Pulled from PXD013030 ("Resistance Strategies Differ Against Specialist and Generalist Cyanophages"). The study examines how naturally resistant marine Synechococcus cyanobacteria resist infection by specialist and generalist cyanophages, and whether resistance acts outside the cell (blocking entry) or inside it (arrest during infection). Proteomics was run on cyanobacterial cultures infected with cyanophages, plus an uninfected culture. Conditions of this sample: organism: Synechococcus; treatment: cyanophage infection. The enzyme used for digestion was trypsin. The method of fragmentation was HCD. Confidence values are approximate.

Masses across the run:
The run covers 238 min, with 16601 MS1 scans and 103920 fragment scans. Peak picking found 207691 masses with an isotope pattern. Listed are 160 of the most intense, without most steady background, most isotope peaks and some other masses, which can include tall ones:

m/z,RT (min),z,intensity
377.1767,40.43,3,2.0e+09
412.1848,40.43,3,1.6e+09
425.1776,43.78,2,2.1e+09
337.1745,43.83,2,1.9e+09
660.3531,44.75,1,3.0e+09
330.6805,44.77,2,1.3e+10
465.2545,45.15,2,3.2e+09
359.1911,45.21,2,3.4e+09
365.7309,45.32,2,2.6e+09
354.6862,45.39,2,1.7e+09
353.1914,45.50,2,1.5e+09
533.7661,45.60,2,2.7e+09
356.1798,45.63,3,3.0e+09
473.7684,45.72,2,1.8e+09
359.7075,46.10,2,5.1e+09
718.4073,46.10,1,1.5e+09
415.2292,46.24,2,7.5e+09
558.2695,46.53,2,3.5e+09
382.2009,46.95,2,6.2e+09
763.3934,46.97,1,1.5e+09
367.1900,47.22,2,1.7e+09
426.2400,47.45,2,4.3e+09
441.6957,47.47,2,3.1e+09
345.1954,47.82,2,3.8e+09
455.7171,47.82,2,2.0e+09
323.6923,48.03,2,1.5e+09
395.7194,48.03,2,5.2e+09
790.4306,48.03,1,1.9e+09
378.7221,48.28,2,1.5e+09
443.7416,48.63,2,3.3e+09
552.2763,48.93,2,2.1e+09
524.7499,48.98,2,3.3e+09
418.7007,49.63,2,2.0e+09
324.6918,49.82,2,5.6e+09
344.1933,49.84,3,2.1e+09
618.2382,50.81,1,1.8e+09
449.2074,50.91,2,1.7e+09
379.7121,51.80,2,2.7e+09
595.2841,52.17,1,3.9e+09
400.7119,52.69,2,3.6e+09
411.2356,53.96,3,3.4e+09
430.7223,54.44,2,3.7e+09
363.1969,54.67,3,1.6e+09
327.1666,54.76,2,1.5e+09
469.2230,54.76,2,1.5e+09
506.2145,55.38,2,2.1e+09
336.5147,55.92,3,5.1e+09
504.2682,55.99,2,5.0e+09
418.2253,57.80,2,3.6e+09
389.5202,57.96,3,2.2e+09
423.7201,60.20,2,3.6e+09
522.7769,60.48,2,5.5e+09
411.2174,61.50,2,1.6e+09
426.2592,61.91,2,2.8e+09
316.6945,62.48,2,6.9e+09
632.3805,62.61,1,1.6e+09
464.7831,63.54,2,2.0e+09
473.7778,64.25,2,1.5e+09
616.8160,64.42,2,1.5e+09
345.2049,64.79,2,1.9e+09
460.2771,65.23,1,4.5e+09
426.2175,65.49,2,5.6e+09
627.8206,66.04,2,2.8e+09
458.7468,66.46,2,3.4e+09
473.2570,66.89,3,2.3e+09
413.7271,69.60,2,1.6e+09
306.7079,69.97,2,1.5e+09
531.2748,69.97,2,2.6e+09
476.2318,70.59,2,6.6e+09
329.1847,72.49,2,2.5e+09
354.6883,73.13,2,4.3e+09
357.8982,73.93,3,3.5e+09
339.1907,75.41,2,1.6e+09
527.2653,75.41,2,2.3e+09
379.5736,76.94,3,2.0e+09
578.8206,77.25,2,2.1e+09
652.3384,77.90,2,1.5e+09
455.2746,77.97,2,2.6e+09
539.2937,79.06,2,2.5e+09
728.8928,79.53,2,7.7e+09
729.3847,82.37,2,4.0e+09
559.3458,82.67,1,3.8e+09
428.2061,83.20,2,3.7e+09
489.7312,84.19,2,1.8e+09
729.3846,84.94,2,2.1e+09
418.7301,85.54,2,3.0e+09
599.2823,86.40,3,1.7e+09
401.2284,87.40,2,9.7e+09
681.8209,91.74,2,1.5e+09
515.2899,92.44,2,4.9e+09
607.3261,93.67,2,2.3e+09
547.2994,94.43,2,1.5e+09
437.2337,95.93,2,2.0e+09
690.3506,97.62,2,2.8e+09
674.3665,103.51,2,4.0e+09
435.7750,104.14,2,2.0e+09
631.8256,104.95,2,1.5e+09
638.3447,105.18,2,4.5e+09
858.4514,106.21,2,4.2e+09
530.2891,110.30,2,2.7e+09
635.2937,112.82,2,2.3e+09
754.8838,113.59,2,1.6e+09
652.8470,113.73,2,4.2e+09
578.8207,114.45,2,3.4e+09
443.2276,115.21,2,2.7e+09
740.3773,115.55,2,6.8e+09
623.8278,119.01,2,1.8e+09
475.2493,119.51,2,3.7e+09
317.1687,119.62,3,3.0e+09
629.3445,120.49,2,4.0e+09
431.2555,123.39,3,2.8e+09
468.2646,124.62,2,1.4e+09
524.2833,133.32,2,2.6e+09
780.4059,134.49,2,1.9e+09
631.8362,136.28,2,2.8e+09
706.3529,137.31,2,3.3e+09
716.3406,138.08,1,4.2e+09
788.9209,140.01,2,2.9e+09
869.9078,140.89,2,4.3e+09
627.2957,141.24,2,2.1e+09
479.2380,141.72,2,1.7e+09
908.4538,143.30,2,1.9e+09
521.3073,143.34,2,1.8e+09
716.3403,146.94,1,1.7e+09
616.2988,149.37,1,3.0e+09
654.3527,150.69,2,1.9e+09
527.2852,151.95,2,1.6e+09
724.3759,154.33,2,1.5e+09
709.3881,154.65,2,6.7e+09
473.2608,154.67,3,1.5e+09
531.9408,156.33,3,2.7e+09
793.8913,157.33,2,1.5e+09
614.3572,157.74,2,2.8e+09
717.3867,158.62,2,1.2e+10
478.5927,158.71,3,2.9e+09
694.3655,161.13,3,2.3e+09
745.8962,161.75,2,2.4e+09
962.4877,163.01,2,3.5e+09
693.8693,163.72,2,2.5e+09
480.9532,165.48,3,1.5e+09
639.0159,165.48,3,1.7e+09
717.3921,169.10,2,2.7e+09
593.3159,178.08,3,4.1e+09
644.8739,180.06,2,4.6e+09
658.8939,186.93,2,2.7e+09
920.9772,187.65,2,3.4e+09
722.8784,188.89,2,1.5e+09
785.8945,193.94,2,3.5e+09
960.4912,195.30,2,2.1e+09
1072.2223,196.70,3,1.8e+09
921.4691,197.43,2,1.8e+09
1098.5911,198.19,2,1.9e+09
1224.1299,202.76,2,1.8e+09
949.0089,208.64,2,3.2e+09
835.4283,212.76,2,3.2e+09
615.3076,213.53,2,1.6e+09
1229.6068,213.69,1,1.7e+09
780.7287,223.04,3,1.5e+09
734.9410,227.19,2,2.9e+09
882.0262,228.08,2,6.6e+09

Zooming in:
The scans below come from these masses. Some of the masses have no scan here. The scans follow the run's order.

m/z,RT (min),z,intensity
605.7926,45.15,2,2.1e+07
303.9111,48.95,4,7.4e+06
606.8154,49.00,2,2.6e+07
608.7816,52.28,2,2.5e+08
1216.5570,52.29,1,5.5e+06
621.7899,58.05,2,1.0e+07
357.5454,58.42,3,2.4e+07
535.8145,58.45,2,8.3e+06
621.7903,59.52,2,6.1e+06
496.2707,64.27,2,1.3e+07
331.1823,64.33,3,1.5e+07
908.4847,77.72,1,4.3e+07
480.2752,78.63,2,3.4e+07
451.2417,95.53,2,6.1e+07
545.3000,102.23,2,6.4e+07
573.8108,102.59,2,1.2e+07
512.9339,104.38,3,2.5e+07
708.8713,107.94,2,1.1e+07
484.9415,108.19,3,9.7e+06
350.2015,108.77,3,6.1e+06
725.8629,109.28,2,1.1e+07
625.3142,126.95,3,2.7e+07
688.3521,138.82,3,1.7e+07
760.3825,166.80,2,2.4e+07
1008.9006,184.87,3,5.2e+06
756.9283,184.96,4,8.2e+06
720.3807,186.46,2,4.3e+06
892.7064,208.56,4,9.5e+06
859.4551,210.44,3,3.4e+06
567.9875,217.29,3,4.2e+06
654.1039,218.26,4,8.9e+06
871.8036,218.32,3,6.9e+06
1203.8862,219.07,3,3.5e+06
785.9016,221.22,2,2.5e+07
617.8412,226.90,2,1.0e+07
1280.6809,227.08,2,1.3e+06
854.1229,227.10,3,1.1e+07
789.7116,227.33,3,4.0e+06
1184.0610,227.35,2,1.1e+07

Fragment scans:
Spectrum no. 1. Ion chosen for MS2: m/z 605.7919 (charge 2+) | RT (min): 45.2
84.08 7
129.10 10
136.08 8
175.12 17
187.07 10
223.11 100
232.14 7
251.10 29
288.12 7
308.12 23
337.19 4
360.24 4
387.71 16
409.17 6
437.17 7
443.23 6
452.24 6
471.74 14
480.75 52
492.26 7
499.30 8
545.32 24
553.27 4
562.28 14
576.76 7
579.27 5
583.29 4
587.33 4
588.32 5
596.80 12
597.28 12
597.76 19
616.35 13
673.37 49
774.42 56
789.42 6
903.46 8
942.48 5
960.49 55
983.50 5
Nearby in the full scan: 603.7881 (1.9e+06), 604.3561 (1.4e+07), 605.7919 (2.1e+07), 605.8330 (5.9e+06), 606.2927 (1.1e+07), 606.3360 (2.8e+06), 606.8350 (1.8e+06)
Putative peptide: SYGETGAGQK(cam)R
How sure: 75%
Also possible: something else [25%]
Assigned peaks: 175.12 = y1 | 360.24 = y2 | 545.32 = y4 | 616.35 = y5 | 673.37 = y6 | 337.19 = y6++ | 774.42 = y7 | 387.71 = y7++ | 903.46 = y8 | 452.24 = y8++ | 960.49 = y9 | 480.75 = y9++ | 562.28 = y10++ | 251.10 = b2 | 308.12 = b3 | 437.17 = b4 | 443.23 = y8-H2O++ | 942.48 = y9-H2O | 471.74 = y9-H2O++ | 553.27 = y10-H2O++ | 223.11 = a2 | 409.17 = a4 | 596.80 = parent-H2O++ | 597.28 = parent-NH3++ | 187.07 = GE internal | 288.12 = GET internal | 136.08 = imm Y

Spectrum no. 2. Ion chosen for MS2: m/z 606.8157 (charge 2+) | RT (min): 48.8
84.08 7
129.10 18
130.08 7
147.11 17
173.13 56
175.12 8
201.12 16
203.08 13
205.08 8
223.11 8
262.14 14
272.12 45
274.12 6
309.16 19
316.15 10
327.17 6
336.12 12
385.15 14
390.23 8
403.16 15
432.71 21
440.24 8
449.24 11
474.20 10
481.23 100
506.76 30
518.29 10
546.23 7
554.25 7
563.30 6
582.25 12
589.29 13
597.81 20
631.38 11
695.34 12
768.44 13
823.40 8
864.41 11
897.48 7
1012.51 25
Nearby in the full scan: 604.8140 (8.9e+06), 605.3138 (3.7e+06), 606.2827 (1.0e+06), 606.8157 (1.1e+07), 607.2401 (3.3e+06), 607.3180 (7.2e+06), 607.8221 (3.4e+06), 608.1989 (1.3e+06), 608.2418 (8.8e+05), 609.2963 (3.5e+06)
Putative peptide: SIDEHIQKDK
How sure: 99%
Assigned peaks: 147.11 = y1 | 262.14 = y2 | 390.23 = y3 | 518.29 = y4 | 631.38 = y5 | 768.44 = y6 | 897.48 = y7 | 449.24 = y7++ | 1012.51 = y8 | 506.76 = y8++ | 563.30 = y9++ | 201.12 = b2 | 316.15 = b3 | 582.25 = b5 | 695.34 = b6 | 823.40 = b7 | 130.08 = y1-NH3 | 440.24 = y7-H2O++ | 173.13 = a2 | 554.25 = a5 | 597.81 = parent-H2O++ | 84.08 = imm K-NH3

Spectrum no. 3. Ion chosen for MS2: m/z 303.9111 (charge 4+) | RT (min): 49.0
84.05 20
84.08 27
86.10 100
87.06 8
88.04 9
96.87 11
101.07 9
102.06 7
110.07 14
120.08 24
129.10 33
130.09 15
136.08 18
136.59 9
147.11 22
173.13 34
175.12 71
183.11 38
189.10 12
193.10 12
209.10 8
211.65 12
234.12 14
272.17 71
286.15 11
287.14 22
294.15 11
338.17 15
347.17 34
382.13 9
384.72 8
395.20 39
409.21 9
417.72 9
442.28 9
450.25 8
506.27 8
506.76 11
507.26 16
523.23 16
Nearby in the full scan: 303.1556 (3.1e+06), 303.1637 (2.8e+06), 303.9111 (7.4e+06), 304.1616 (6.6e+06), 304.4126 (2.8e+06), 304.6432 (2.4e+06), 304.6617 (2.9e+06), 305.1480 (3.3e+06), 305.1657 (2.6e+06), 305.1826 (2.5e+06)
Putative peptide: SIDEHIQKDK
How sure: 90%
Assigned peaks: 147.11 = y1 | 384.72 = y6++ | 506.76 = y8++ | 338.17 = y8+++ | 129.10 = y1-H2O | 130.09 = y1-NH3 | 183.11 = b2-H2O | 173.13 = a2 | 382.13 = DEH internal | 84.05 = imm E-H2O | 84.08 = imm K-NH3 | 86.10 = imm L/I | 88.04 = imm D | 101.07 = imm Q | 102.06 = imm E | 110.07 = imm H

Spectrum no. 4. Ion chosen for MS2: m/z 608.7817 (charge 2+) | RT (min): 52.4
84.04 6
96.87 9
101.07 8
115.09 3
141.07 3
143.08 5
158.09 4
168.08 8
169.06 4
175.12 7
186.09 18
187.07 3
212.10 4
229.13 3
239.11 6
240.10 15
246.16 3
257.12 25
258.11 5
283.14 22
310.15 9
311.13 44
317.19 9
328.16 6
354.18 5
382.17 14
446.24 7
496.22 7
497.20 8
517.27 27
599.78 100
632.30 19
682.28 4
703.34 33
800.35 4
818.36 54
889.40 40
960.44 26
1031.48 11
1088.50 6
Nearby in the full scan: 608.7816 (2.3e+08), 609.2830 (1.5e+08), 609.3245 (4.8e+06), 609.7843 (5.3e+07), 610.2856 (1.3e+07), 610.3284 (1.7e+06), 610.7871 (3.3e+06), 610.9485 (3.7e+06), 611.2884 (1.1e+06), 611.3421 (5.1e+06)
Putative peptide: QGAAADADAEAAR
How sure: 99%
Assigned peaks: 175.12 = y1 | 246.16 = y2 | 317.19 = y3 | 446.24 = y4 | 517.27 = y5 | 632.30 = y6 | 703.34 = y7 | 818.36 = y8 | 889.40 = y9 | 960.44 = y10 | 1031.48 = y11 | 1088.50 = y12 | 186.09 = b2 | 257.12 = b3 | 328.16 = b4 | 800.35 = y8-H2O | 168.08 = b2-H2O | 169.06 = b2-NH3 | 239.11 = b3-H2O | 240.10 = b3-NH3 | 310.15 = b4-H2O | 311.13 = b4-NH3 | 382.17 = b5-NH3 | 496.22 = b6-H2O | 497.20 = b6-NH3 | 682.28 = b8-H2O | 101.07 = a1 | 158.09 = a2 | 229.13 = a3 | 599.78 = parent-H2O++ | 115.09 = AA-CO internal | 143.08 = AA internal | 187.07 = AD internal | 258.11 = AAD internal | 84.04 = imm E-H2O

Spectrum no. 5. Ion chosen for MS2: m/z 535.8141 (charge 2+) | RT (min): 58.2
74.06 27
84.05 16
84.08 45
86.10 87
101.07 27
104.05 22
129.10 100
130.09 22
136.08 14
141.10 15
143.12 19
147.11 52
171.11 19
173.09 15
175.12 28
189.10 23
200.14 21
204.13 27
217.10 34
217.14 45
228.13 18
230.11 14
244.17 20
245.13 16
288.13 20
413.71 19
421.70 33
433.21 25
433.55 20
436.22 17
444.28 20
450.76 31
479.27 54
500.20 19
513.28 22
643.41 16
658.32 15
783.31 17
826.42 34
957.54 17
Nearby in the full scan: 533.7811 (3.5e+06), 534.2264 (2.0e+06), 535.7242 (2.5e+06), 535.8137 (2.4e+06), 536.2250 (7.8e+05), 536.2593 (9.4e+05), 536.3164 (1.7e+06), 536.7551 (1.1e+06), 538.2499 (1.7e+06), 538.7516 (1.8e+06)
Putative peptide: LGGAEAKPSLK
How sure: 99%
Assigned peaks: 147.11 = y1 | 444.28 = y4 | 643.41 = y6 | 450.76 = y9++ | 957.54 = y10 | 479.27 = y10++ | 171.11 = b2 | 228.13 = b3 | 129.10 = y1-H2O | 130.09 = y1-NH3 | 143.12 = a2 | 200.14 = a3 | 84.05 = imm E-H2O | 84.08 = imm K-NH3 | 86.10 = imm L/I

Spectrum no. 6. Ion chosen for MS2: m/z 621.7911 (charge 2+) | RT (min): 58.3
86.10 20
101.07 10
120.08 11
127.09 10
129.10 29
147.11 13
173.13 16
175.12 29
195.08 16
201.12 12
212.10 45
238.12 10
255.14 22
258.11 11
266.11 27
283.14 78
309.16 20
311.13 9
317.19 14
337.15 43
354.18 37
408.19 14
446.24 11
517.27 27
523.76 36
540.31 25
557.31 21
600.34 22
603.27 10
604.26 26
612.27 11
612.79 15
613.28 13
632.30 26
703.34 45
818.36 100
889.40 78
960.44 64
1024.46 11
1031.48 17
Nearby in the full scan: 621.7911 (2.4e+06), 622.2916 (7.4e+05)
Against scan 4, the neutral mass is about 26.02 Da heavier. Shared peaks include that scan's y4, y5, y6, y7, y8, y9, y10 and y11. Moved by the same mass: scan 4's b2 to 212.10, b3 to 283.14, b4 to 354.18.
Putative peptide: (+26)-QGAAADADAEAAR
How sure: 70%
Also possible: something else [30%]
Assigned peaks: 175.12 = y1 | 317.19 = y3 | 446.24 = y4 | 517.27 = y5 | 632.30 = y6 | 703.34 = y7 | 818.36 = y8 | 889.40 = y9 | 960.44 = y10 | 1031.48 = y11 | 212.10 = b2 | 283.14 = b3 | 354.18 = b4 | 195.08 = b2-NH3 | 266.11 = b3-NH3 | 337.15 = b4-NH3 | 408.19 = b5-NH3 | 127.09 = a1 | 255.14 = a3 | 613.28 = parent-NH3++ | 258.11 = AAD internal | 101.07 = imm Q

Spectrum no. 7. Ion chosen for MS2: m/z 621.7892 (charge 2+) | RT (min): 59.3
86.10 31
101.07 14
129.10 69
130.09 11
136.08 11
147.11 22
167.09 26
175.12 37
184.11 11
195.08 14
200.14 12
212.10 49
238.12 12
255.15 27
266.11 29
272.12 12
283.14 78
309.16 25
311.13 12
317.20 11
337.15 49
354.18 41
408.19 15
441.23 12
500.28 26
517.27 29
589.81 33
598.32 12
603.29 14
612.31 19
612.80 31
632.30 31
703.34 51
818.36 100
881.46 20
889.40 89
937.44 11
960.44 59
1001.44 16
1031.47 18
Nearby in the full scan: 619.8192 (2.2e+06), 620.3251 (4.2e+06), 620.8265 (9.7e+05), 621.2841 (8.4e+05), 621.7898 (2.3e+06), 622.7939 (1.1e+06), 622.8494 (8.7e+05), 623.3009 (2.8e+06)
Against scan 4, the neutral mass is about 26.02 Da heavier. Shared peaks include scan 4's y3, y5, y6, y7, y8, y9, y10 and y11. Shifted by that mass: that scan's b2 to 212.10, b3 to 283.14, b4 to 354.18.
Putative peptide: (+26)-QGAAADADAEAAR
How sure: 65%
Also possible: something else [35%]
Assigned peaks: 175.12 = y1 | 317.20 = y3 | 517.27 = y5 | 632.30 = y6 | 703.34 = y7 | 818.36 = y8 | 889.40 = y9 | 960.44 = y10 | 1031.47 = y11 | 212.10 = b2 | 283.14 = b3 | 354.18 = b4 | 195.08 = b2-NH3 | 266.11 = b3-NH3 | 337.15 = b4-NH3 | 408.19 = b5-NH3 | 184.11 = a2 | 255.15 = a3 | 272.12 = AEA internal | 101.07 = imm Q

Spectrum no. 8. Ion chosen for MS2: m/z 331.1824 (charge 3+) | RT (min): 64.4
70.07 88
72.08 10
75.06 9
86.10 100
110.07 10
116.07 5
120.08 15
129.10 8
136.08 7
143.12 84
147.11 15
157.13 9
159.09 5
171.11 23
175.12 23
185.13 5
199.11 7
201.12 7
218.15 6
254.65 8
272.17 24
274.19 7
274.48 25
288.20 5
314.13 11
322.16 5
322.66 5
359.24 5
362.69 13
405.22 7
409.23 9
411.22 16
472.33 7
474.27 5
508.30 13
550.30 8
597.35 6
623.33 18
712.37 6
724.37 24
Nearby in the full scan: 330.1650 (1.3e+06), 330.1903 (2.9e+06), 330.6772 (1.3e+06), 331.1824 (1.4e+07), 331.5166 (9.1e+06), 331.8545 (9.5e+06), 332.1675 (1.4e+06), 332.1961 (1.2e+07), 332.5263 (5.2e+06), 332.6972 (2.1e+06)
Putative peptide: GIPTDVHPR
How sure: 99%
Assigned peaks: 175.12 = y1 | 272.17 = y2 | 409.23 = y3 | 508.30 = y4 | 254.65 = y4++ | 623.33 = y5 | 724.37 = y6 | 362.69 = y6++ | 411.22 = y7++ | 274.48 = y7+++ | 171.11 = b2 | 143.12 = a2 | 199.11 = PT internal | 314.13 = PTD internal | 70.07 = imm P | 72.08 = imm V | 86.10 = imm L/I | 110.07 = imm H

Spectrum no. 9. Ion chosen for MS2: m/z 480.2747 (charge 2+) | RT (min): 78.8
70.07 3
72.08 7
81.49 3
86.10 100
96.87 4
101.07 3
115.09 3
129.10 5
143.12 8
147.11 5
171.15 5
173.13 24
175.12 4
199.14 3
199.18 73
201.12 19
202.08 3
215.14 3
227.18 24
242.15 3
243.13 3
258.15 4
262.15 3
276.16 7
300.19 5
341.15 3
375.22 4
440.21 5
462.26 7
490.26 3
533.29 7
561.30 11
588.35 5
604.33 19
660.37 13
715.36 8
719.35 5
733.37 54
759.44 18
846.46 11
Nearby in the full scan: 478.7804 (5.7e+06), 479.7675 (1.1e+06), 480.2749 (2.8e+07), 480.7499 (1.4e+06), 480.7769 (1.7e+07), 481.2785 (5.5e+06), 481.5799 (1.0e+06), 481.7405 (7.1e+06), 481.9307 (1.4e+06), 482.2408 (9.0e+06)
Putative peptide: LLEAASVEK
How sure: 99%
Assigned peaks: 147.11 = y1 | 276.16 = y2 | 375.22 = y3 | 462.26 = y4 | 533.29 = y5 | 604.33 = y6 | 733.37 = y7 | 846.46 = y8 | 227.18 = b2 | 129.10 = y1-H2O | 258.15 = y2-H2O | 715.36 = y7-H2O | 199.18 = a2 | 215.14 = LE-CO internal | 243.13 = LE internal | 72.08 = imm V | 86.10 = imm L/I

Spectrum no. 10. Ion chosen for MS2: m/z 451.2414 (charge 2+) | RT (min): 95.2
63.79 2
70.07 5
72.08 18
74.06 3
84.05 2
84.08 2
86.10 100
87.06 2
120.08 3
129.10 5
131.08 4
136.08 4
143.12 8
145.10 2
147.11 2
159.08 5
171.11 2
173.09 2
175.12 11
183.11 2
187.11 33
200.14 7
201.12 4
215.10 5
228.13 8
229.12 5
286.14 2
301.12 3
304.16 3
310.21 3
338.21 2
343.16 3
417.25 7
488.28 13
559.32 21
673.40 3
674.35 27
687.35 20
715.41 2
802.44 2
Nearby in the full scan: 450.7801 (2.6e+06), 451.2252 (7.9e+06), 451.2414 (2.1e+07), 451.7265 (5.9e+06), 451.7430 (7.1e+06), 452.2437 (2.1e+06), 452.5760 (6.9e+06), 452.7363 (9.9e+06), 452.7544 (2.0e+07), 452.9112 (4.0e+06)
Putative peptide: GGLDAALER
How sure: 99%
Assigned peaks: 175.12 = y1 | 304.16 = y2 | 417.25 = y3 | 488.28 = y4 | 559.32 = y5 | 674.35 = y6 | 228.13 = b3 | 343.16 = b4 | 87.06 = a2 | 200.14 = a3 | 143.12 = GL-CO internal | 171.11 = GL internal | 201.12 = LD-CO internal | 229.12 = LD internal | 286.14 = GLD internal | 84.05 = imm E-H2O | 86.10 = imm L/I

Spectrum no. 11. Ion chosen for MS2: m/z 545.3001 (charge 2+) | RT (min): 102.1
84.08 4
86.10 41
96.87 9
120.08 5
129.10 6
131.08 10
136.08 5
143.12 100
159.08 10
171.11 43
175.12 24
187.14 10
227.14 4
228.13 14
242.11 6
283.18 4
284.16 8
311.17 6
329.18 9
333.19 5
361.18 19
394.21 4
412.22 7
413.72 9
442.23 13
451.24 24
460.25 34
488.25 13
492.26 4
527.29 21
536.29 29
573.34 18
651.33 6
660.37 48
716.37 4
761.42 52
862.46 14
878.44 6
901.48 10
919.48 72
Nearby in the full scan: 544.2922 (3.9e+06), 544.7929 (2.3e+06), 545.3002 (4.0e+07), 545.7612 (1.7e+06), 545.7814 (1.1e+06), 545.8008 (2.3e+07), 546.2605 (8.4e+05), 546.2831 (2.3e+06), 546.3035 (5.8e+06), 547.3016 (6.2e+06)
Putative peptide: GLGTTSLVADR
How sure: 99%
Assigned peaks: 175.12 = y1 | 361.18 = y3 | 460.25 = y4 | 573.34 = y5 | 660.37 = y6 | 761.42 = y7 | 862.46 = y8 | 919.48 = y9 | 171.11 = b2 | 228.13 = b3 | 329.18 = b4 | 901.48 = y9-H2O | 451.24 = y9-H2O++ | 311.17 = b4-H2O | 412.22 = b5-H2O | 143.12 = a2 | 536.29 = parent-H2O++ | 131.08 = GT-CO internal | 159.08 = GT internal | 86.10 = imm L/I

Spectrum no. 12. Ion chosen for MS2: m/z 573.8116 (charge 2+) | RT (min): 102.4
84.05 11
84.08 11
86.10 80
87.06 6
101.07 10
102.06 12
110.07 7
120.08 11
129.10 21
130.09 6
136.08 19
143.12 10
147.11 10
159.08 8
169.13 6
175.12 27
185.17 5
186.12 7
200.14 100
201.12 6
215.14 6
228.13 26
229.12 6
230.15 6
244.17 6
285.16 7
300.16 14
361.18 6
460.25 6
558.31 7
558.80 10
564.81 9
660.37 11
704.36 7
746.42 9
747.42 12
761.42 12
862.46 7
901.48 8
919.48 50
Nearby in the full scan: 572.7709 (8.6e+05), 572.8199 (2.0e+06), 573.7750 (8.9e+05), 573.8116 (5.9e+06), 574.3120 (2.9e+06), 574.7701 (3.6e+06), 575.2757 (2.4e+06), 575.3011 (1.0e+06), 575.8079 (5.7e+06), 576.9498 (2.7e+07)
Compared with scan 11, the neutral mass is about 57.02 Da heavier. Shared peaks include scan 11's y1, y3, y4, y6, y7, y8 and y9. Shifted by that mass: scan 11's b2 to 228.13, b3 to 285.16.
Putative peptide: (cam)-GLGTTSLVADR
How sure: 55%
Also possible: something else [45%]
Assigned peaks: 175.12 = y1 | 361.18 = y3 | 460.25 = y4 | 660.37 = y6 | 761.42 = y7 | 862.46 = y8 | 919.48 = y9 | 228.13 = b2 | 285.16 = b3 | 901.48 = y9-H2O | 87.06 = a1 | 200.14 = a2 | 564.81 = parent-H2O++ | 159.08 = GT internal | 201.12 = SL internal | 86.10 = imm L/I

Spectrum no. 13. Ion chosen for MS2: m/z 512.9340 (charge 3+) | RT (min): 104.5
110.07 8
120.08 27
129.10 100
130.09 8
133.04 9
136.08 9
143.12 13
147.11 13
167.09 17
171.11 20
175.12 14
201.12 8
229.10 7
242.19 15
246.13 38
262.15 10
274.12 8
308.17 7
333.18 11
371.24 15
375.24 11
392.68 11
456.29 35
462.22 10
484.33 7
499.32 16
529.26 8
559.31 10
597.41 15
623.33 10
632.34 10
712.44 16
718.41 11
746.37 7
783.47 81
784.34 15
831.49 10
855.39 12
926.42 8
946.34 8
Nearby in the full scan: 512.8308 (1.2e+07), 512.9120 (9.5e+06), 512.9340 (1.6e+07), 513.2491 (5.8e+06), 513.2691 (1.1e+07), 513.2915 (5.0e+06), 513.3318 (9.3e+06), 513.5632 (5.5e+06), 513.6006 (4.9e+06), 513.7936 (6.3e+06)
Putative peptide: C(cam)LEQLEQHPLAAK
How sure: 90%
Assigned peaks: 147.11 = y1 | 499.32 = y5 | 632.34 = y11++ | 274.12 = b2 | 129.10 = y1-H2O | 130.09 = y1-NH3 | 201.12 = y2-NH3 | 559.31 = y10-NH3++ | 623.33 = y11-H2O++ | 133.04 = a1 | 246.13 = a2 | 110.07 = imm H

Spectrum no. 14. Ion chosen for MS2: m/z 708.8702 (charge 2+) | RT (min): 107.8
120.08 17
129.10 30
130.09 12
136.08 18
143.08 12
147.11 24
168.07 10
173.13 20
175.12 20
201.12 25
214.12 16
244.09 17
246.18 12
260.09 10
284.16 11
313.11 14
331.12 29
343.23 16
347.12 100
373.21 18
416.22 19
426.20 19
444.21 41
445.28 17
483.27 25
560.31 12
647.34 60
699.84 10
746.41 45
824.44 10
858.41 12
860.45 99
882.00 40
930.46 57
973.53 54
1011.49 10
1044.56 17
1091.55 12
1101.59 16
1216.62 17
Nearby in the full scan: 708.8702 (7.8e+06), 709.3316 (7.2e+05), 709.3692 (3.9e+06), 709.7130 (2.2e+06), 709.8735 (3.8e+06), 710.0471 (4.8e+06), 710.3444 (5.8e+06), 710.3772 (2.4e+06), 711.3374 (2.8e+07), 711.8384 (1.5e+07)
Putative peptide: LSDGAINVSDAQVK
How sure: 99%
Assigned peaks: 147.11 = y1 | 246.18 = y2 | 445.28 = y4 | 560.31 = y5 | 647.34 = y6 | 746.41 = y7 | 860.45 = y8 | 973.53 = y9 | 1044.56 = y10 | 1101.59 = y11 | 1216.62 = y12 | 201.12 = b2 | 444.21 = b5 | 129.10 = y1-H2O | 130.09 = y1-NH3 | 426.20 = b5-H2O | 173.13 = a2 | 416.22 = a5 | 214.12 = NV internal | 244.09 = DGA internal | 260.09 = SDG internal | 331.12 = SDGA internal

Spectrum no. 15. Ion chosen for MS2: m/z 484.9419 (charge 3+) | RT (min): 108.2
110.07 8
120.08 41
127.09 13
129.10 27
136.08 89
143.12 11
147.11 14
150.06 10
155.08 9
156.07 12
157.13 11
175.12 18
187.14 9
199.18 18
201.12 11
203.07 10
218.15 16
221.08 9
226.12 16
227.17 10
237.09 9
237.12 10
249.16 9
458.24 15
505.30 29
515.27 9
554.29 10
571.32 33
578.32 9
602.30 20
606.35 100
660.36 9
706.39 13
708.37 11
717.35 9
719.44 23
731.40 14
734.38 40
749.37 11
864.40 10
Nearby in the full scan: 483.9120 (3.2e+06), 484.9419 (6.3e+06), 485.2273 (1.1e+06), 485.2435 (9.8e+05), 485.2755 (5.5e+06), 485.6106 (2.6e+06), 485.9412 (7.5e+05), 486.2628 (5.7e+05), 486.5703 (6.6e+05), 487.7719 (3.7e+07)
Putative peptide: (cam)-GKISGAYITSSLAK
How sure: 20%
Also possible: GK(cam)ISGAYITSSLAK [15%]; something else [65%]
Assigned peaks (best match): 147.11 = y1 | 218.15 = y2 | 505.30 = y5 | 606.35 = y6 | 719.44 = y7 | 571.32 = b6 | 734.38 = b7 | 129.10 = y1-H2O | 201.12 = y2-NH3 | 226.12 = b2-NH3 | 554.29 = b6-NH3 | 717.35 = b7-NH3 | 706.39 = a7 | 136.08 = imm Y

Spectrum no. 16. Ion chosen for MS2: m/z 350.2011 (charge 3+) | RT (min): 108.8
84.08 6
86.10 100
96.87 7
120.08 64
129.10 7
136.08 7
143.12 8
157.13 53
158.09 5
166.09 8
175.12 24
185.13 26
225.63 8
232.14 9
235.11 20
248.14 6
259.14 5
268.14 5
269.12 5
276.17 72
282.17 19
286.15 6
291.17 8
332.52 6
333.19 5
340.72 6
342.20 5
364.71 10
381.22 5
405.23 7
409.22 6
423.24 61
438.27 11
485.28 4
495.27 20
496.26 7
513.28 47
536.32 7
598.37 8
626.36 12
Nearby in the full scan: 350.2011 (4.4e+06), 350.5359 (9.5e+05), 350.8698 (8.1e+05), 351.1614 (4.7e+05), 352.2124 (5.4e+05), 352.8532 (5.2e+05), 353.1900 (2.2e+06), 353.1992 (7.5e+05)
Putative peptide: ERLNLFTR
How sure: 99%
Assigned peaks: 175.12 = y1 | 276.17 = y2 | 423.24 = y3 | 536.32 = y4 | 286.15 = b2 | 513.28 = b4 | 626.36 = b5 | 158.09 = y1-NH3 | 259.14 = y2-NH3 | 405.23 = y3-H2O | 268.14 = b2-H2O | 269.12 = b2-NH3 | 381.22 = b3-H2O | 495.27 = b4-H2O | 248.14 = b4-H2O++ | 485.28 = a4 | 598.37 = a5 | 86.10 = imm L/I | 120.08 = imm F

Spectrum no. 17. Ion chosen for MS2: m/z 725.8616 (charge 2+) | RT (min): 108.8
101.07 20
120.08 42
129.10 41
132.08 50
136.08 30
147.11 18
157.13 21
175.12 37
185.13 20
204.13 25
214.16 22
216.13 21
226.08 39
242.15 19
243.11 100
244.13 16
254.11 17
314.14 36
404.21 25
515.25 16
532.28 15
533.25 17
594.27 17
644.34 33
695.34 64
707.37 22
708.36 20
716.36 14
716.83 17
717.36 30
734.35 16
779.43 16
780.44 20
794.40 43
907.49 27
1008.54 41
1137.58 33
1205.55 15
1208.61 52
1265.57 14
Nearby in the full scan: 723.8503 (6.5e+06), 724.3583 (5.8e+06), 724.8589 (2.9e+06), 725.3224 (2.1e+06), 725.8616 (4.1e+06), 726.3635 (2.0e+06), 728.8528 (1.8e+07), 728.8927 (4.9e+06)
Putative peptide: NQAETLVYQAE(cam)K
How sure: 70%
Also possible: something else [30%]
Assigned peaks: 147.11 = y1 | 404.21 = y3 | 532.28 = y4 | 695.34 = y5 | 794.40 = y6 | 907.49 = y7 | 1008.54 = y8 | 1137.58 = y9 | 1208.61 = y10 | 243.11 = b2 | 314.14 = b3 | 129.10 = y1-H2O | 515.25 = y4-NH3 | 226.08 = b2-NH3 | 717.36 = parent-NH3++ | 101.07 = imm Q | 136.08 = imm Y

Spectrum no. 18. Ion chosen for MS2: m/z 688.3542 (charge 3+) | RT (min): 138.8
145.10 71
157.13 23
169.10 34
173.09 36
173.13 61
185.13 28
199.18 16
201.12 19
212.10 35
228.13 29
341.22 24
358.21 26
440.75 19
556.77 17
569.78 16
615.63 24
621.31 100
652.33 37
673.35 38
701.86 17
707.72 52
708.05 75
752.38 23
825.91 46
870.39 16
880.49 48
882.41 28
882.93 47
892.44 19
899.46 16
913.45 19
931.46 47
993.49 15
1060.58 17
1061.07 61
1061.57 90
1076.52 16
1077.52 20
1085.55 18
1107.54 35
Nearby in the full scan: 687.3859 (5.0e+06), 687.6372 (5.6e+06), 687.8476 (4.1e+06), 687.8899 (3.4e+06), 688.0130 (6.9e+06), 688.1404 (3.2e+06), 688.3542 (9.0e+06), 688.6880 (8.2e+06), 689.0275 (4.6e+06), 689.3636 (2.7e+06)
Putative peptide: SIPNFTVM(ox)APKDEAELQR at M+1
How sure: 90%
Assigned peaks: 1085.55 = y9 | 652.33 = y11++ | 701.86 = y12++ | 752.38 = y13++ | 825.91 = y14++ | 882.93 = y15++ | 931.46 = y16++ | 621.31 = y16+++ | 201.12 = b2 | 899.46 = y16-CH4SO++ | 173.13 = a2

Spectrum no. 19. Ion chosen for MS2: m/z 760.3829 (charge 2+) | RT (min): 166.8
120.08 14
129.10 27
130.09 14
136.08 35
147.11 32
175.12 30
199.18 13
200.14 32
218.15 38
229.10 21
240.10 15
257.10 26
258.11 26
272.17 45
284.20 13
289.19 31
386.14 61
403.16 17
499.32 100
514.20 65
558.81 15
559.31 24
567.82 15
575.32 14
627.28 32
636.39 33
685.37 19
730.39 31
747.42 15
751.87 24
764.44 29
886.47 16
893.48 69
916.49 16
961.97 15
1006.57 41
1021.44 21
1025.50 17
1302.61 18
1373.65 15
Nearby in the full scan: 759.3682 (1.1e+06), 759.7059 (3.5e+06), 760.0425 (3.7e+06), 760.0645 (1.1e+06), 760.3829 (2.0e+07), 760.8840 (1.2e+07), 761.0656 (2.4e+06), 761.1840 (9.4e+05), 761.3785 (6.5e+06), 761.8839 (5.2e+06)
Against scan 13, the neutral mass is about 17.03 Da lighter. Shared peaks include scan 13's y1 and y5. Moved by the same mass: that scan's b2 to 257.10.
Putative peptide: C(pyrocam)LEQLEQHPLAAK
How sure: 75%
Also possible: something else [25%]
Assigned peaks: 147.11 = y1 | 218.15 = y2 | 289.19 = y3 | 499.32 = y5 | 636.39 = y6 | 764.44 = y7 | 893.48 = y8 | 1006.57 = y9 | 567.82 = y10++ | 257.10 = b2 | 386.14 = b3 | 514.20 = b4 | 627.28 = b5 | 1021.44 = b8 | 1302.61 = b11 | 1373.65 = b12 | 129.10 = y1-H2O | 130.09 = y1-NH3 | 200.14 = y2-H2O | 747.42 = y7-NH3 | 558.81 = y10-H2O++ | 559.31 = y10-NH3++ | 229.10 = a2 | 751.87 = parent-NH3++ | 240.10 = EQ-H2O internal | 258.11 = EQ internal

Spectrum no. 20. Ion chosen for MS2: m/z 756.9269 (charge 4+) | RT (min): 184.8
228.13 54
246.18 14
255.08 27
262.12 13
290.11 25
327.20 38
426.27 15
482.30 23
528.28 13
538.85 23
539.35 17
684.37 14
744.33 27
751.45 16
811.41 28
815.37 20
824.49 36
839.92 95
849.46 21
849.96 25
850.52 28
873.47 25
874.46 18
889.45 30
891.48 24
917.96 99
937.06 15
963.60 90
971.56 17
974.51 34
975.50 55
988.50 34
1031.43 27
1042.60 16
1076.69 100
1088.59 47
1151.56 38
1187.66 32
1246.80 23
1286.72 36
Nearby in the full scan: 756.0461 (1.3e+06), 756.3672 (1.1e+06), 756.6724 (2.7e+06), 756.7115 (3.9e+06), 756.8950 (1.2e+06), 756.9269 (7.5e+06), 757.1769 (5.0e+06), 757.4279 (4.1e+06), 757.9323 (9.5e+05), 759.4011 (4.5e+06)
Putative peptide: VLLGRPDVLIIGVGGGDKIYN(deam)GEEAAAVVK at M+1
How sure: 90%
Assigned peaks: 246.18 = y2 | 873.47 = y9 | 988.50 = y10 | 1151.56 = y11 | 811.41 = y16++ | 839.92 = y17++ | 889.45 = y18++ | 917.96 = y19++ | 974.51 = y20++ | 751.45 = b7 | 850.52 = b8 | 963.60 = b9 | 482.30 = b9++ | 1076.69 = b10 | 538.85 = b10++ | 1246.80 = b12 | 937.06 = b19++ | 327.20 = IGVG internal

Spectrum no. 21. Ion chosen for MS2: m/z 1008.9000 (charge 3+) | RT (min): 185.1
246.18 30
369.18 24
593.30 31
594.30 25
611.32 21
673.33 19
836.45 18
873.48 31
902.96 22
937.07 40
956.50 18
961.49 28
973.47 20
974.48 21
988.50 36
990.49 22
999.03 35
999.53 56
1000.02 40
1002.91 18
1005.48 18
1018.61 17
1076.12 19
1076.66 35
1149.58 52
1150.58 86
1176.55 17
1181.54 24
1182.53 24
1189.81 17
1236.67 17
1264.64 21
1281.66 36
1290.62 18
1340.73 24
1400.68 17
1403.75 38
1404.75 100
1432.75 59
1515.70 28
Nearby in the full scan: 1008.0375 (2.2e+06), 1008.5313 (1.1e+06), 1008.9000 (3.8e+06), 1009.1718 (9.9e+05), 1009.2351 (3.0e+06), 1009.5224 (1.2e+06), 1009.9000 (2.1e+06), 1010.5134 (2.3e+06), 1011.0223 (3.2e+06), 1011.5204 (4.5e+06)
Putative peptide: VLLGRPDVLIIGVGGGDKIYN(deam)GEEAAAVVK at M+1
How sure: 35%
Also possible: something else [65%]
Assigned peaks: 246.18 = y2 | 873.48 = y9 | 988.50 = y10 | 1264.64 = y12 | 937.07 = b19++ | 1018.61 = b20++ | 1076.12 = b21++ | 1340.73 = y27-H2O++ | 1002.91 = parent-NH3+++

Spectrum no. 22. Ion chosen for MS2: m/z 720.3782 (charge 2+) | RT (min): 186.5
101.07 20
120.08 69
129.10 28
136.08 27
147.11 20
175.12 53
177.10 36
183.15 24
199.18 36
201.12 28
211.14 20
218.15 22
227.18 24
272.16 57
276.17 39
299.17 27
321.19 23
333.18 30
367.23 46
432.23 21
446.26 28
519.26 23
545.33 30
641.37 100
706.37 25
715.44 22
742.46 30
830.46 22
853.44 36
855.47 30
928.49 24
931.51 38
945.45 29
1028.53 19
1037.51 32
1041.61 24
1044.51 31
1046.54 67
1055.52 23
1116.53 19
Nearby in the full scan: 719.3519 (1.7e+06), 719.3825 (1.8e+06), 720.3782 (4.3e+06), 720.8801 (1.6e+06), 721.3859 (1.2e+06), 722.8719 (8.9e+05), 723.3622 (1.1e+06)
Putative peptide: SAILW(ox)FTGLSGSGK
How sure: 40%
Also possible: something else [60%]
Assigned peaks: 147.11 = y1 | 706.37 = y8 | 853.44 = y9 | 1055.52 = y10 | 272.16 = b3 | 129.10 = y1-H2O | 1037.51 = y10-H2O | 519.26 = y10-H2O++ | 367.23 = b4-H2O | 120.08 = imm F

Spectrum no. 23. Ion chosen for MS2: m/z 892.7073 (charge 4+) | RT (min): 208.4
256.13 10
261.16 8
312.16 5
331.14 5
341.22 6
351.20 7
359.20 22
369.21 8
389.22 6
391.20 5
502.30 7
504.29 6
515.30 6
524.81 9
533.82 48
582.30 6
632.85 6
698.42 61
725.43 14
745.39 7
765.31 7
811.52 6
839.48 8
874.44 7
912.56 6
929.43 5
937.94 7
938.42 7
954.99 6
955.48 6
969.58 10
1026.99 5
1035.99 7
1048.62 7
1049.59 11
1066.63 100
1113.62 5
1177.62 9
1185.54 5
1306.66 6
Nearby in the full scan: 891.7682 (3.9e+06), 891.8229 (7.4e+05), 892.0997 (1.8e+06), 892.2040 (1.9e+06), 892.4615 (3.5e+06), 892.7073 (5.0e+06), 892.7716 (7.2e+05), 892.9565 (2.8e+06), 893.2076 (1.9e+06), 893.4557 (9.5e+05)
Putative peptide: IFTAASTAFGDDPNTHIDPVVC(cam)GLPGTLPVLNQK at M+2
How sure: 90%
Assigned peaks: 389.22 = y3 | 502.30 = y4 | 698.42 = y6 | 912.56 = y8 | 969.58 = y9 | 1066.63 = y10 | 533.82 = y10++ | 261.16 = b2 | 504.29 = b5 | 937.94 = b18++ | 1035.99 = b20++ | 1048.62 = y10-H2O | 1049.59 = y10-NH3 | 524.81 = y10-H2O++ | 745.39 = b8-H2O | 929.43 = b18-NH3++ | 1026.99 = b20-H2O++ | 1185.54 = b23-NH3++ | 256.13 = PGT internal | 312.16 = DPV internal | 331.14 = C(cam)GL internal | 369.21 = LPGT internal | 391.20 = FTAA internal

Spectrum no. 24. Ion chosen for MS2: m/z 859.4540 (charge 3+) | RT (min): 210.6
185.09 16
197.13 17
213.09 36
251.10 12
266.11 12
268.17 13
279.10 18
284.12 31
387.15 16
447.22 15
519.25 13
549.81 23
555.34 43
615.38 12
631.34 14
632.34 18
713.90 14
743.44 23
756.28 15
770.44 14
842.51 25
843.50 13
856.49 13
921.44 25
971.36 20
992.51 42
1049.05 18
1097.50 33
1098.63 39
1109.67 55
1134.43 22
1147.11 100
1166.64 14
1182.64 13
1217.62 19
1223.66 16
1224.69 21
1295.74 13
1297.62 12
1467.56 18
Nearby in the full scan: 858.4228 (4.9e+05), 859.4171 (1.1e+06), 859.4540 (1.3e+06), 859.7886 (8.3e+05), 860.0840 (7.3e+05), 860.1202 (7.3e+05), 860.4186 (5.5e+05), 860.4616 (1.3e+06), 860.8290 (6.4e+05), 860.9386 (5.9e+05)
Putative peptide: DPAPVLPLREEPDLLSW(ox)LEASGR
How sure: 40%
Also possible: something else [60%]
Assigned peaks: 519.25 = y5 | 632.34 = y6 | 921.44 = y8 | 992.51 = y17++ | 1049.05 = y18++ | 1147.11 = y20++ | 1182.64 = y21++ | 213.09 = b2 | 284.12 = b3 | 266.11 = b3-H2O | 185.09 = a2 | 268.17 = APV internal

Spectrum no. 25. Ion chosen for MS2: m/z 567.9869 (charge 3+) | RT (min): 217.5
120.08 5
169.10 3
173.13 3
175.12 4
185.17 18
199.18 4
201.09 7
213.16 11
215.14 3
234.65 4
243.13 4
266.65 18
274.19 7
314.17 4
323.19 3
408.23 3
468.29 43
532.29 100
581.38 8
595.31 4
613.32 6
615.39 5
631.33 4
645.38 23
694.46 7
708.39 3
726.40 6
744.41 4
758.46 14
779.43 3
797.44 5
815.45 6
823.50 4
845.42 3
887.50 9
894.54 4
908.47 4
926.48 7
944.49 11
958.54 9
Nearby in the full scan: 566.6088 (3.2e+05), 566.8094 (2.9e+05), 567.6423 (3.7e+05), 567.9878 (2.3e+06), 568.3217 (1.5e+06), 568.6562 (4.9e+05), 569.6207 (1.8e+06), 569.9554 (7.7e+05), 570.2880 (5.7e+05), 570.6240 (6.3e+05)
Putative peptide: VLETSTLAELLPM(ox)IR
How sure: 99%
Assigned peaks: 175.12 = y1 | 532.29 = y4 | 266.65 = y4++ | 645.38 = y5 | 323.19 = y5++ | 758.46 = y6 | 887.50 = y7 | 958.54 = y8 | 213.16 = b2 | 631.33 = b6 | 744.41 = b7 | 815.45 = b8 | 944.49 = b9 | 468.29 = y4-CH4SO | 234.65 = y4-CH4SO++ | 581.38 = y5-CH4SO | 694.46 = y6-CH4SO | 823.50 = y7-CH4SO | 894.54 = y8-CH4SO | 613.32 = b6-H2O | 726.40 = b7-H2O | 797.44 = b8-H2O | 926.48 = b9-H2O | 185.17 = a2 | 201.09 = AE internal | 215.14 = TL internal | 243.13 = LE internal | 314.17 = LAE internal

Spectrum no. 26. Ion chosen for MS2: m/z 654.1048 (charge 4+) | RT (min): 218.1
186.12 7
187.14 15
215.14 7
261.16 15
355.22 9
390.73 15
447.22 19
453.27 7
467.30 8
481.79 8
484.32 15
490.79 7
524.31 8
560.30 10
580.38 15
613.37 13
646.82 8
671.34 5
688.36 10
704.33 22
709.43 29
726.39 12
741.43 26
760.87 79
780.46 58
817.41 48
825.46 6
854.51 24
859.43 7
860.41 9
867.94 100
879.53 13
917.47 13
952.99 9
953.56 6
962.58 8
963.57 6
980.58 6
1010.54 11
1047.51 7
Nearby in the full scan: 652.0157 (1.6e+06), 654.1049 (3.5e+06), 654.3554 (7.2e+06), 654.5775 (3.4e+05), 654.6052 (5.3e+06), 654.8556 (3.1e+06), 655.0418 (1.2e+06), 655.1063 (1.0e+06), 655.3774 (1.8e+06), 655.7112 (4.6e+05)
Putative peptide: AGKPLLEAVTLIDRFEGDQLGENK
How sure: 99%
Assigned peaks: 261.16 = y2 | 447.22 = y4 | 560.30 = y5 | 688.36 = y6 | 860.41 = y8 | 646.82 = y11++ | 704.33 = y12++ | 760.87 = y13++ | 817.41 = y14++ | 867.94 = y15++ | 917.47 = y16++ | 952.99 = y17++ | 467.30 = b5 | 580.38 = b6 | 709.43 = b7 | 355.22 = b7++ | 780.46 = b8 | 390.73 = b8++ | 879.53 = b9 | 980.58 = b10 | 490.79 = b10++ | 671.34 = y6-NH3 | 859.43 = y15-NH3++ | 481.79 = b10-H2O++ | 186.12 = GK internal | 187.14 = TL-CO internal | 215.14 = TL internal | 453.27 = PLLE internal | 524.31 = PLLEA internal

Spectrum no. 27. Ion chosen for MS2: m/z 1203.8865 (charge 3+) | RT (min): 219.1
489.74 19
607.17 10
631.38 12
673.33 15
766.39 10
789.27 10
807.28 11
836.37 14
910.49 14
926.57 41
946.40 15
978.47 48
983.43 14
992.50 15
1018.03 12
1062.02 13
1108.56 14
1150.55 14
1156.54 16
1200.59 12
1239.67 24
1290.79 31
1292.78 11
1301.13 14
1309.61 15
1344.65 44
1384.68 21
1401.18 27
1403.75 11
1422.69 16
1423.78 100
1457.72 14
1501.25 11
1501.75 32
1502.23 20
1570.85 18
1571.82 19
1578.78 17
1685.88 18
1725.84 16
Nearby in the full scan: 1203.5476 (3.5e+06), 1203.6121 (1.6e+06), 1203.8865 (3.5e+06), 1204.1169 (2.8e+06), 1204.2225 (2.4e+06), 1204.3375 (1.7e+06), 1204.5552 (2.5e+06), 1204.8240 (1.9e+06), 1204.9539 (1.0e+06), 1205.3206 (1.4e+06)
Putative peptide: SDDC(cam)ESLLSSDYIVNEDFDLGQITNEEFKPK at M+2
How sure: 90%
Assigned peaks: 992.50 = y8 | 1403.75 = y12 | 1062.02 = y18++ | 1301.13 = y22++ | 1344.65 = y23++ | 1401.18 = y24++ | 1457.72 = y25++ | 1501.25 = y26++ | 607.17 = b5 | 807.28 = b7 | 1501.75 = y13-NH3 | 789.27 = b7-H2O

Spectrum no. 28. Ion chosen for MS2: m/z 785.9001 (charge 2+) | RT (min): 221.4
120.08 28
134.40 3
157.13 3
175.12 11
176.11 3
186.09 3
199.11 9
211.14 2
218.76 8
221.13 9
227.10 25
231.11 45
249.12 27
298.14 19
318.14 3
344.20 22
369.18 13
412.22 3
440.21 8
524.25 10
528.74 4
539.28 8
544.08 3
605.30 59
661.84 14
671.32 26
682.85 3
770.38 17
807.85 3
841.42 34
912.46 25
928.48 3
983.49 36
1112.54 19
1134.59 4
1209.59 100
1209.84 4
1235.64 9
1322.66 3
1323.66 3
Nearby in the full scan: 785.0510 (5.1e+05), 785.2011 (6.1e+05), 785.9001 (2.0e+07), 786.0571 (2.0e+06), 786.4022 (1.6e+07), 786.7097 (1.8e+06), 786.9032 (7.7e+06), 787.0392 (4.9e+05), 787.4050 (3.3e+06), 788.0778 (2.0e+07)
Putative peptide: FTLPEAAAVFSFDR
How sure: 99%
Assigned peaks: 175.12 = y1 | 524.25 = y4 | 671.32 = y5 | 770.38 = y6 | 841.42 = y7 | 912.46 = y8 | 983.49 = y9 | 1112.54 = y10 | 1209.59 = y11 | 605.30 = y11++ | 1322.66 = y12 | 661.84 = y12++ | 249.12 = b2 | 1134.59 = b11 | 231.11 = b2-H2O | 344.20 = b3-H2O | 221.13 = a2 | 199.11 = PE-CO internal | 211.14 = LP internal | 227.10 = PE internal | 298.14 = PEA internal | 369.18 = PEAA internal | 440.21 = PEAAA internal | 120.08 = imm F | 1323.66 = y12 isotope

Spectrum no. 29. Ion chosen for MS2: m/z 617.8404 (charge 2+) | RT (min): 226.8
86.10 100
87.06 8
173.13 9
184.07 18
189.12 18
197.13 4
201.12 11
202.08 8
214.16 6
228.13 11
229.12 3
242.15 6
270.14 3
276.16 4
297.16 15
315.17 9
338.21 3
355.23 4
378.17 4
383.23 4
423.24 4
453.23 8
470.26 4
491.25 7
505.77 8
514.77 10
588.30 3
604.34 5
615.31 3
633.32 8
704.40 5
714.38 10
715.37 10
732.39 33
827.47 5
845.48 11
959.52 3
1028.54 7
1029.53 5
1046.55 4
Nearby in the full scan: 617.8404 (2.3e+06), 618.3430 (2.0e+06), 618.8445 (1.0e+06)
Putative peptide: none found

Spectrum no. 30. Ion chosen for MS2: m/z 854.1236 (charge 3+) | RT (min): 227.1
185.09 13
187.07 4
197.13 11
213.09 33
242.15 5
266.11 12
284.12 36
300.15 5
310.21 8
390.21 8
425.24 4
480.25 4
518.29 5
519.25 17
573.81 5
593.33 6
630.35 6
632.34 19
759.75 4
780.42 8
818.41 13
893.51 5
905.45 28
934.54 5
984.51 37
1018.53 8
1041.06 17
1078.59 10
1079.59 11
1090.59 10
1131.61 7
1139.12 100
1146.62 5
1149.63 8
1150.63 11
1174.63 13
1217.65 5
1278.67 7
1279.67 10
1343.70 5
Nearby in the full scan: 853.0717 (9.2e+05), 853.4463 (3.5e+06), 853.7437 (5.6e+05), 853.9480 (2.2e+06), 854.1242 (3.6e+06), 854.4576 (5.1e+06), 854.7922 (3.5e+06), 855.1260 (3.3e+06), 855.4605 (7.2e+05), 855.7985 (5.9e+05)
Putative peptide: DPAPVLPLREEPDLLSWLEASGR
How sure: 99%
Assigned peaks: 390.21 = y4 | 519.25 = y5 | 632.34 = y6 | 818.41 = y7 | 905.45 = y8 | 1018.53 = y9 | 1131.61 = y10 | 1343.70 = y12 | 984.51 = y17++ | 1041.06 = y18++ | 1090.59 = y19++ | 1139.12 = y20++ | 759.75 = y20+++ | 1174.63 = y21++ | 213.09 = b2 | 284.12 = b3 | 480.25 = b5 | 593.33 = b6 | 1217.65 = b11 | 266.11 = b3-H2O | 185.09 = a2 | 197.13 = PV internal | 310.21 = PVL internal

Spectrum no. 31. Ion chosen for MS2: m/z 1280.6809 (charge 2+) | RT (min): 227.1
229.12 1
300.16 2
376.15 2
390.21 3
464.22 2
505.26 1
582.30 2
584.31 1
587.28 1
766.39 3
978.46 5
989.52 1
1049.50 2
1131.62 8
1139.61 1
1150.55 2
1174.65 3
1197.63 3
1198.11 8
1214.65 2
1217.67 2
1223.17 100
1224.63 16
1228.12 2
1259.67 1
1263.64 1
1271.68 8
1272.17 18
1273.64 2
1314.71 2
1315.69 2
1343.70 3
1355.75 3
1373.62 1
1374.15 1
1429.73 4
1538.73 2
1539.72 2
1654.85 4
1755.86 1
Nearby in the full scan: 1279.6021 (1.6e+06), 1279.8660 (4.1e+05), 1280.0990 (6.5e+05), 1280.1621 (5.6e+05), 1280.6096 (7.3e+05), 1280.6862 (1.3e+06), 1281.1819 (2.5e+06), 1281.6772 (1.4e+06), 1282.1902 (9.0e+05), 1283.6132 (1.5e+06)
The same neutral mass as scan 30, in a different charge state and at about the same time. Recurring here: that scan's b11, y4, y10, y12 and y21++.
Putative peptide: DPAPVLPLREEPDLLSWLEASGR
How sure: 90%
Assigned peaks: 390.21 = y4 | 1131.62 = y10 | 1343.70 = y12 | 1174.65 = y21++ | 1223.17 = y22++ | 1217.67 = b11 | 1314.71 = b12 | 1429.73 = b13 | 1214.65 = y22-NH3++ | 1271.68 = parent-H2O++ | 1272.17 = parent-NH3++ | 229.12 = DL internal

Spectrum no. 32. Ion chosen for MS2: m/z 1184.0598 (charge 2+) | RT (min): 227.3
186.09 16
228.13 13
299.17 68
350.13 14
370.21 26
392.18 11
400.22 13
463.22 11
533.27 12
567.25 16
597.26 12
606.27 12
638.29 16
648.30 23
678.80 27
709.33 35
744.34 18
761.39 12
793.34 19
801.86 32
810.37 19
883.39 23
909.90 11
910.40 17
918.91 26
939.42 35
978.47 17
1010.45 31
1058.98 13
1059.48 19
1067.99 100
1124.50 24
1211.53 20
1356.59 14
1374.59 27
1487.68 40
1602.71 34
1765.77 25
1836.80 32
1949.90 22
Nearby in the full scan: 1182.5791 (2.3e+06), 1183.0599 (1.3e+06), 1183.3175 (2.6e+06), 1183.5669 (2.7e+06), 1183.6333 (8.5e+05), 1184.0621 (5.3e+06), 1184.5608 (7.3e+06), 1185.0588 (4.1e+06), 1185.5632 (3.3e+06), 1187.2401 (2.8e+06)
Putative peptide: HGLSGDAATEANSYIDYAINALT
How sure: 99%
Assigned peaks: 567.25 = b6 | 638.29 = b7 | 709.33 = b8 | 810.37 = b9 | 939.42 = b10 | 1010.45 = b11 | 1124.50 = b12 | 1211.53 = b13 | 606.27 = b13++ | 1374.59 = b14 | 1487.68 = b15 | 744.34 = b15++ | 1602.71 = b16 | 801.86 = b16++ | 1765.77 = b17 | 883.39 = b17++ | 1836.80 = b18 | 918.91 = b18++ | 1949.90 = b19 | 1067.99 = b21++ | 400.22 = y4-H2O | 597.26 = b13-H2O++ | 1356.59 = b14-H2O | 678.80 = b14-H2O++ | 793.34 = b16-NH3++ | 909.90 = b18-H2O++ | 910.40 = b18-NH3++ | 1058.98 = b21-H2O++ | 1059.48 = b21-NH3++ | 228.13 = IN internal | 299.17 = AIN internal | 350.13 = DYA internal | 370.21 = AINA internal | 392.18 = YID internal | 463.22 = IDYA internal

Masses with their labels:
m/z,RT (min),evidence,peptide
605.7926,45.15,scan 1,SYGETGAGQK(cam)R (uncertain)
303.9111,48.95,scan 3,SIDEHIQKDK
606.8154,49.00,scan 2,SIDEHIQKDK
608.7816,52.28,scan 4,QGAAADADAEAAR
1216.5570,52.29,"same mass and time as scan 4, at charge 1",QGAAADADAEAAR
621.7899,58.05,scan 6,(+26)-QGAAADADAEAAR (uncertain)
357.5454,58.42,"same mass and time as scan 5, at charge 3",LGGAEAKPSLK
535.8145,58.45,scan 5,LGGAEAKPSLK
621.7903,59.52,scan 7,(+26)-QGAAADADAEAAR (uncertain)
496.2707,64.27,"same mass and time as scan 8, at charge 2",GIPTDVHPR
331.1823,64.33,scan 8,GIPTDVHPR
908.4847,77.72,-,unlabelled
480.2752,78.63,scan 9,LLEAASVEK
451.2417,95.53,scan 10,GGLDAALER
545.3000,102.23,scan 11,GLGTTSLVADR
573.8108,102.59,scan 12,(cam)-GLGTTSLVADR (uncertain)
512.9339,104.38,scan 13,C(cam)LEQLEQHPLAAK
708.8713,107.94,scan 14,LSDGAINVSDAQVK
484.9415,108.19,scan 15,(cam)-GKISGAYITSSLAK (only a guess)
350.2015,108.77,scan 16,ERLNLFTR
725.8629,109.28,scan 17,NQAETLVYQAE(cam)K (uncertain)
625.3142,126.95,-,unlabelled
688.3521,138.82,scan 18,SIPNFTVM(ox)APKDEAELQR at M+1
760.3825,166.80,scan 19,C(pyrocam)LEQLEQHPLAAK (uncertain)
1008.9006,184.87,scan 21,VLLGRPDVLIIGVGGGDKIYN(deam)GEEAAAVVK at M+1 (only a guess)
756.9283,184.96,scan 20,VLLGRPDVLIIGVGGGDKIYN(deam)GEEAAAVVK at M+1
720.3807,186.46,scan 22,SAILW(ox)FTGLSGSGK (only a guess)
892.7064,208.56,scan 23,IFTAASTAFGDDPNTHIDPVVC(cam)GLPGTLPVLNQK at M+2
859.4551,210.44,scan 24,DPAPVLPLREEPDLLSW(ox)LEASGR (only a guess)
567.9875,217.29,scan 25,VLETSTLAELLPM(ox)IR
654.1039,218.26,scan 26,AGKPLLEAVTLIDRFEGDQLGENK
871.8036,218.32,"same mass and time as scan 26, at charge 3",AGKPLLEAVTLIDRFEGDQLGENK
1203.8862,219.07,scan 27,SDDC(cam)ESLLSSDYIVNEDFDLGQITNEEFKPK at M+2
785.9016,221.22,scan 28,FTLPEAAAVFSFDR
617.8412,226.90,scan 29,unlabelled
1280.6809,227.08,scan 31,DPAPVLPLREEPDLLSWLEASGR
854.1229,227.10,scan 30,DPAPVLPLREEPDLLSWLEASGR
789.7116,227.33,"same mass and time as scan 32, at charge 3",HGLSGDAATEANSYIDYAINALT
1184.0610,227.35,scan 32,HGLSGDAATEANSYIDYAINALT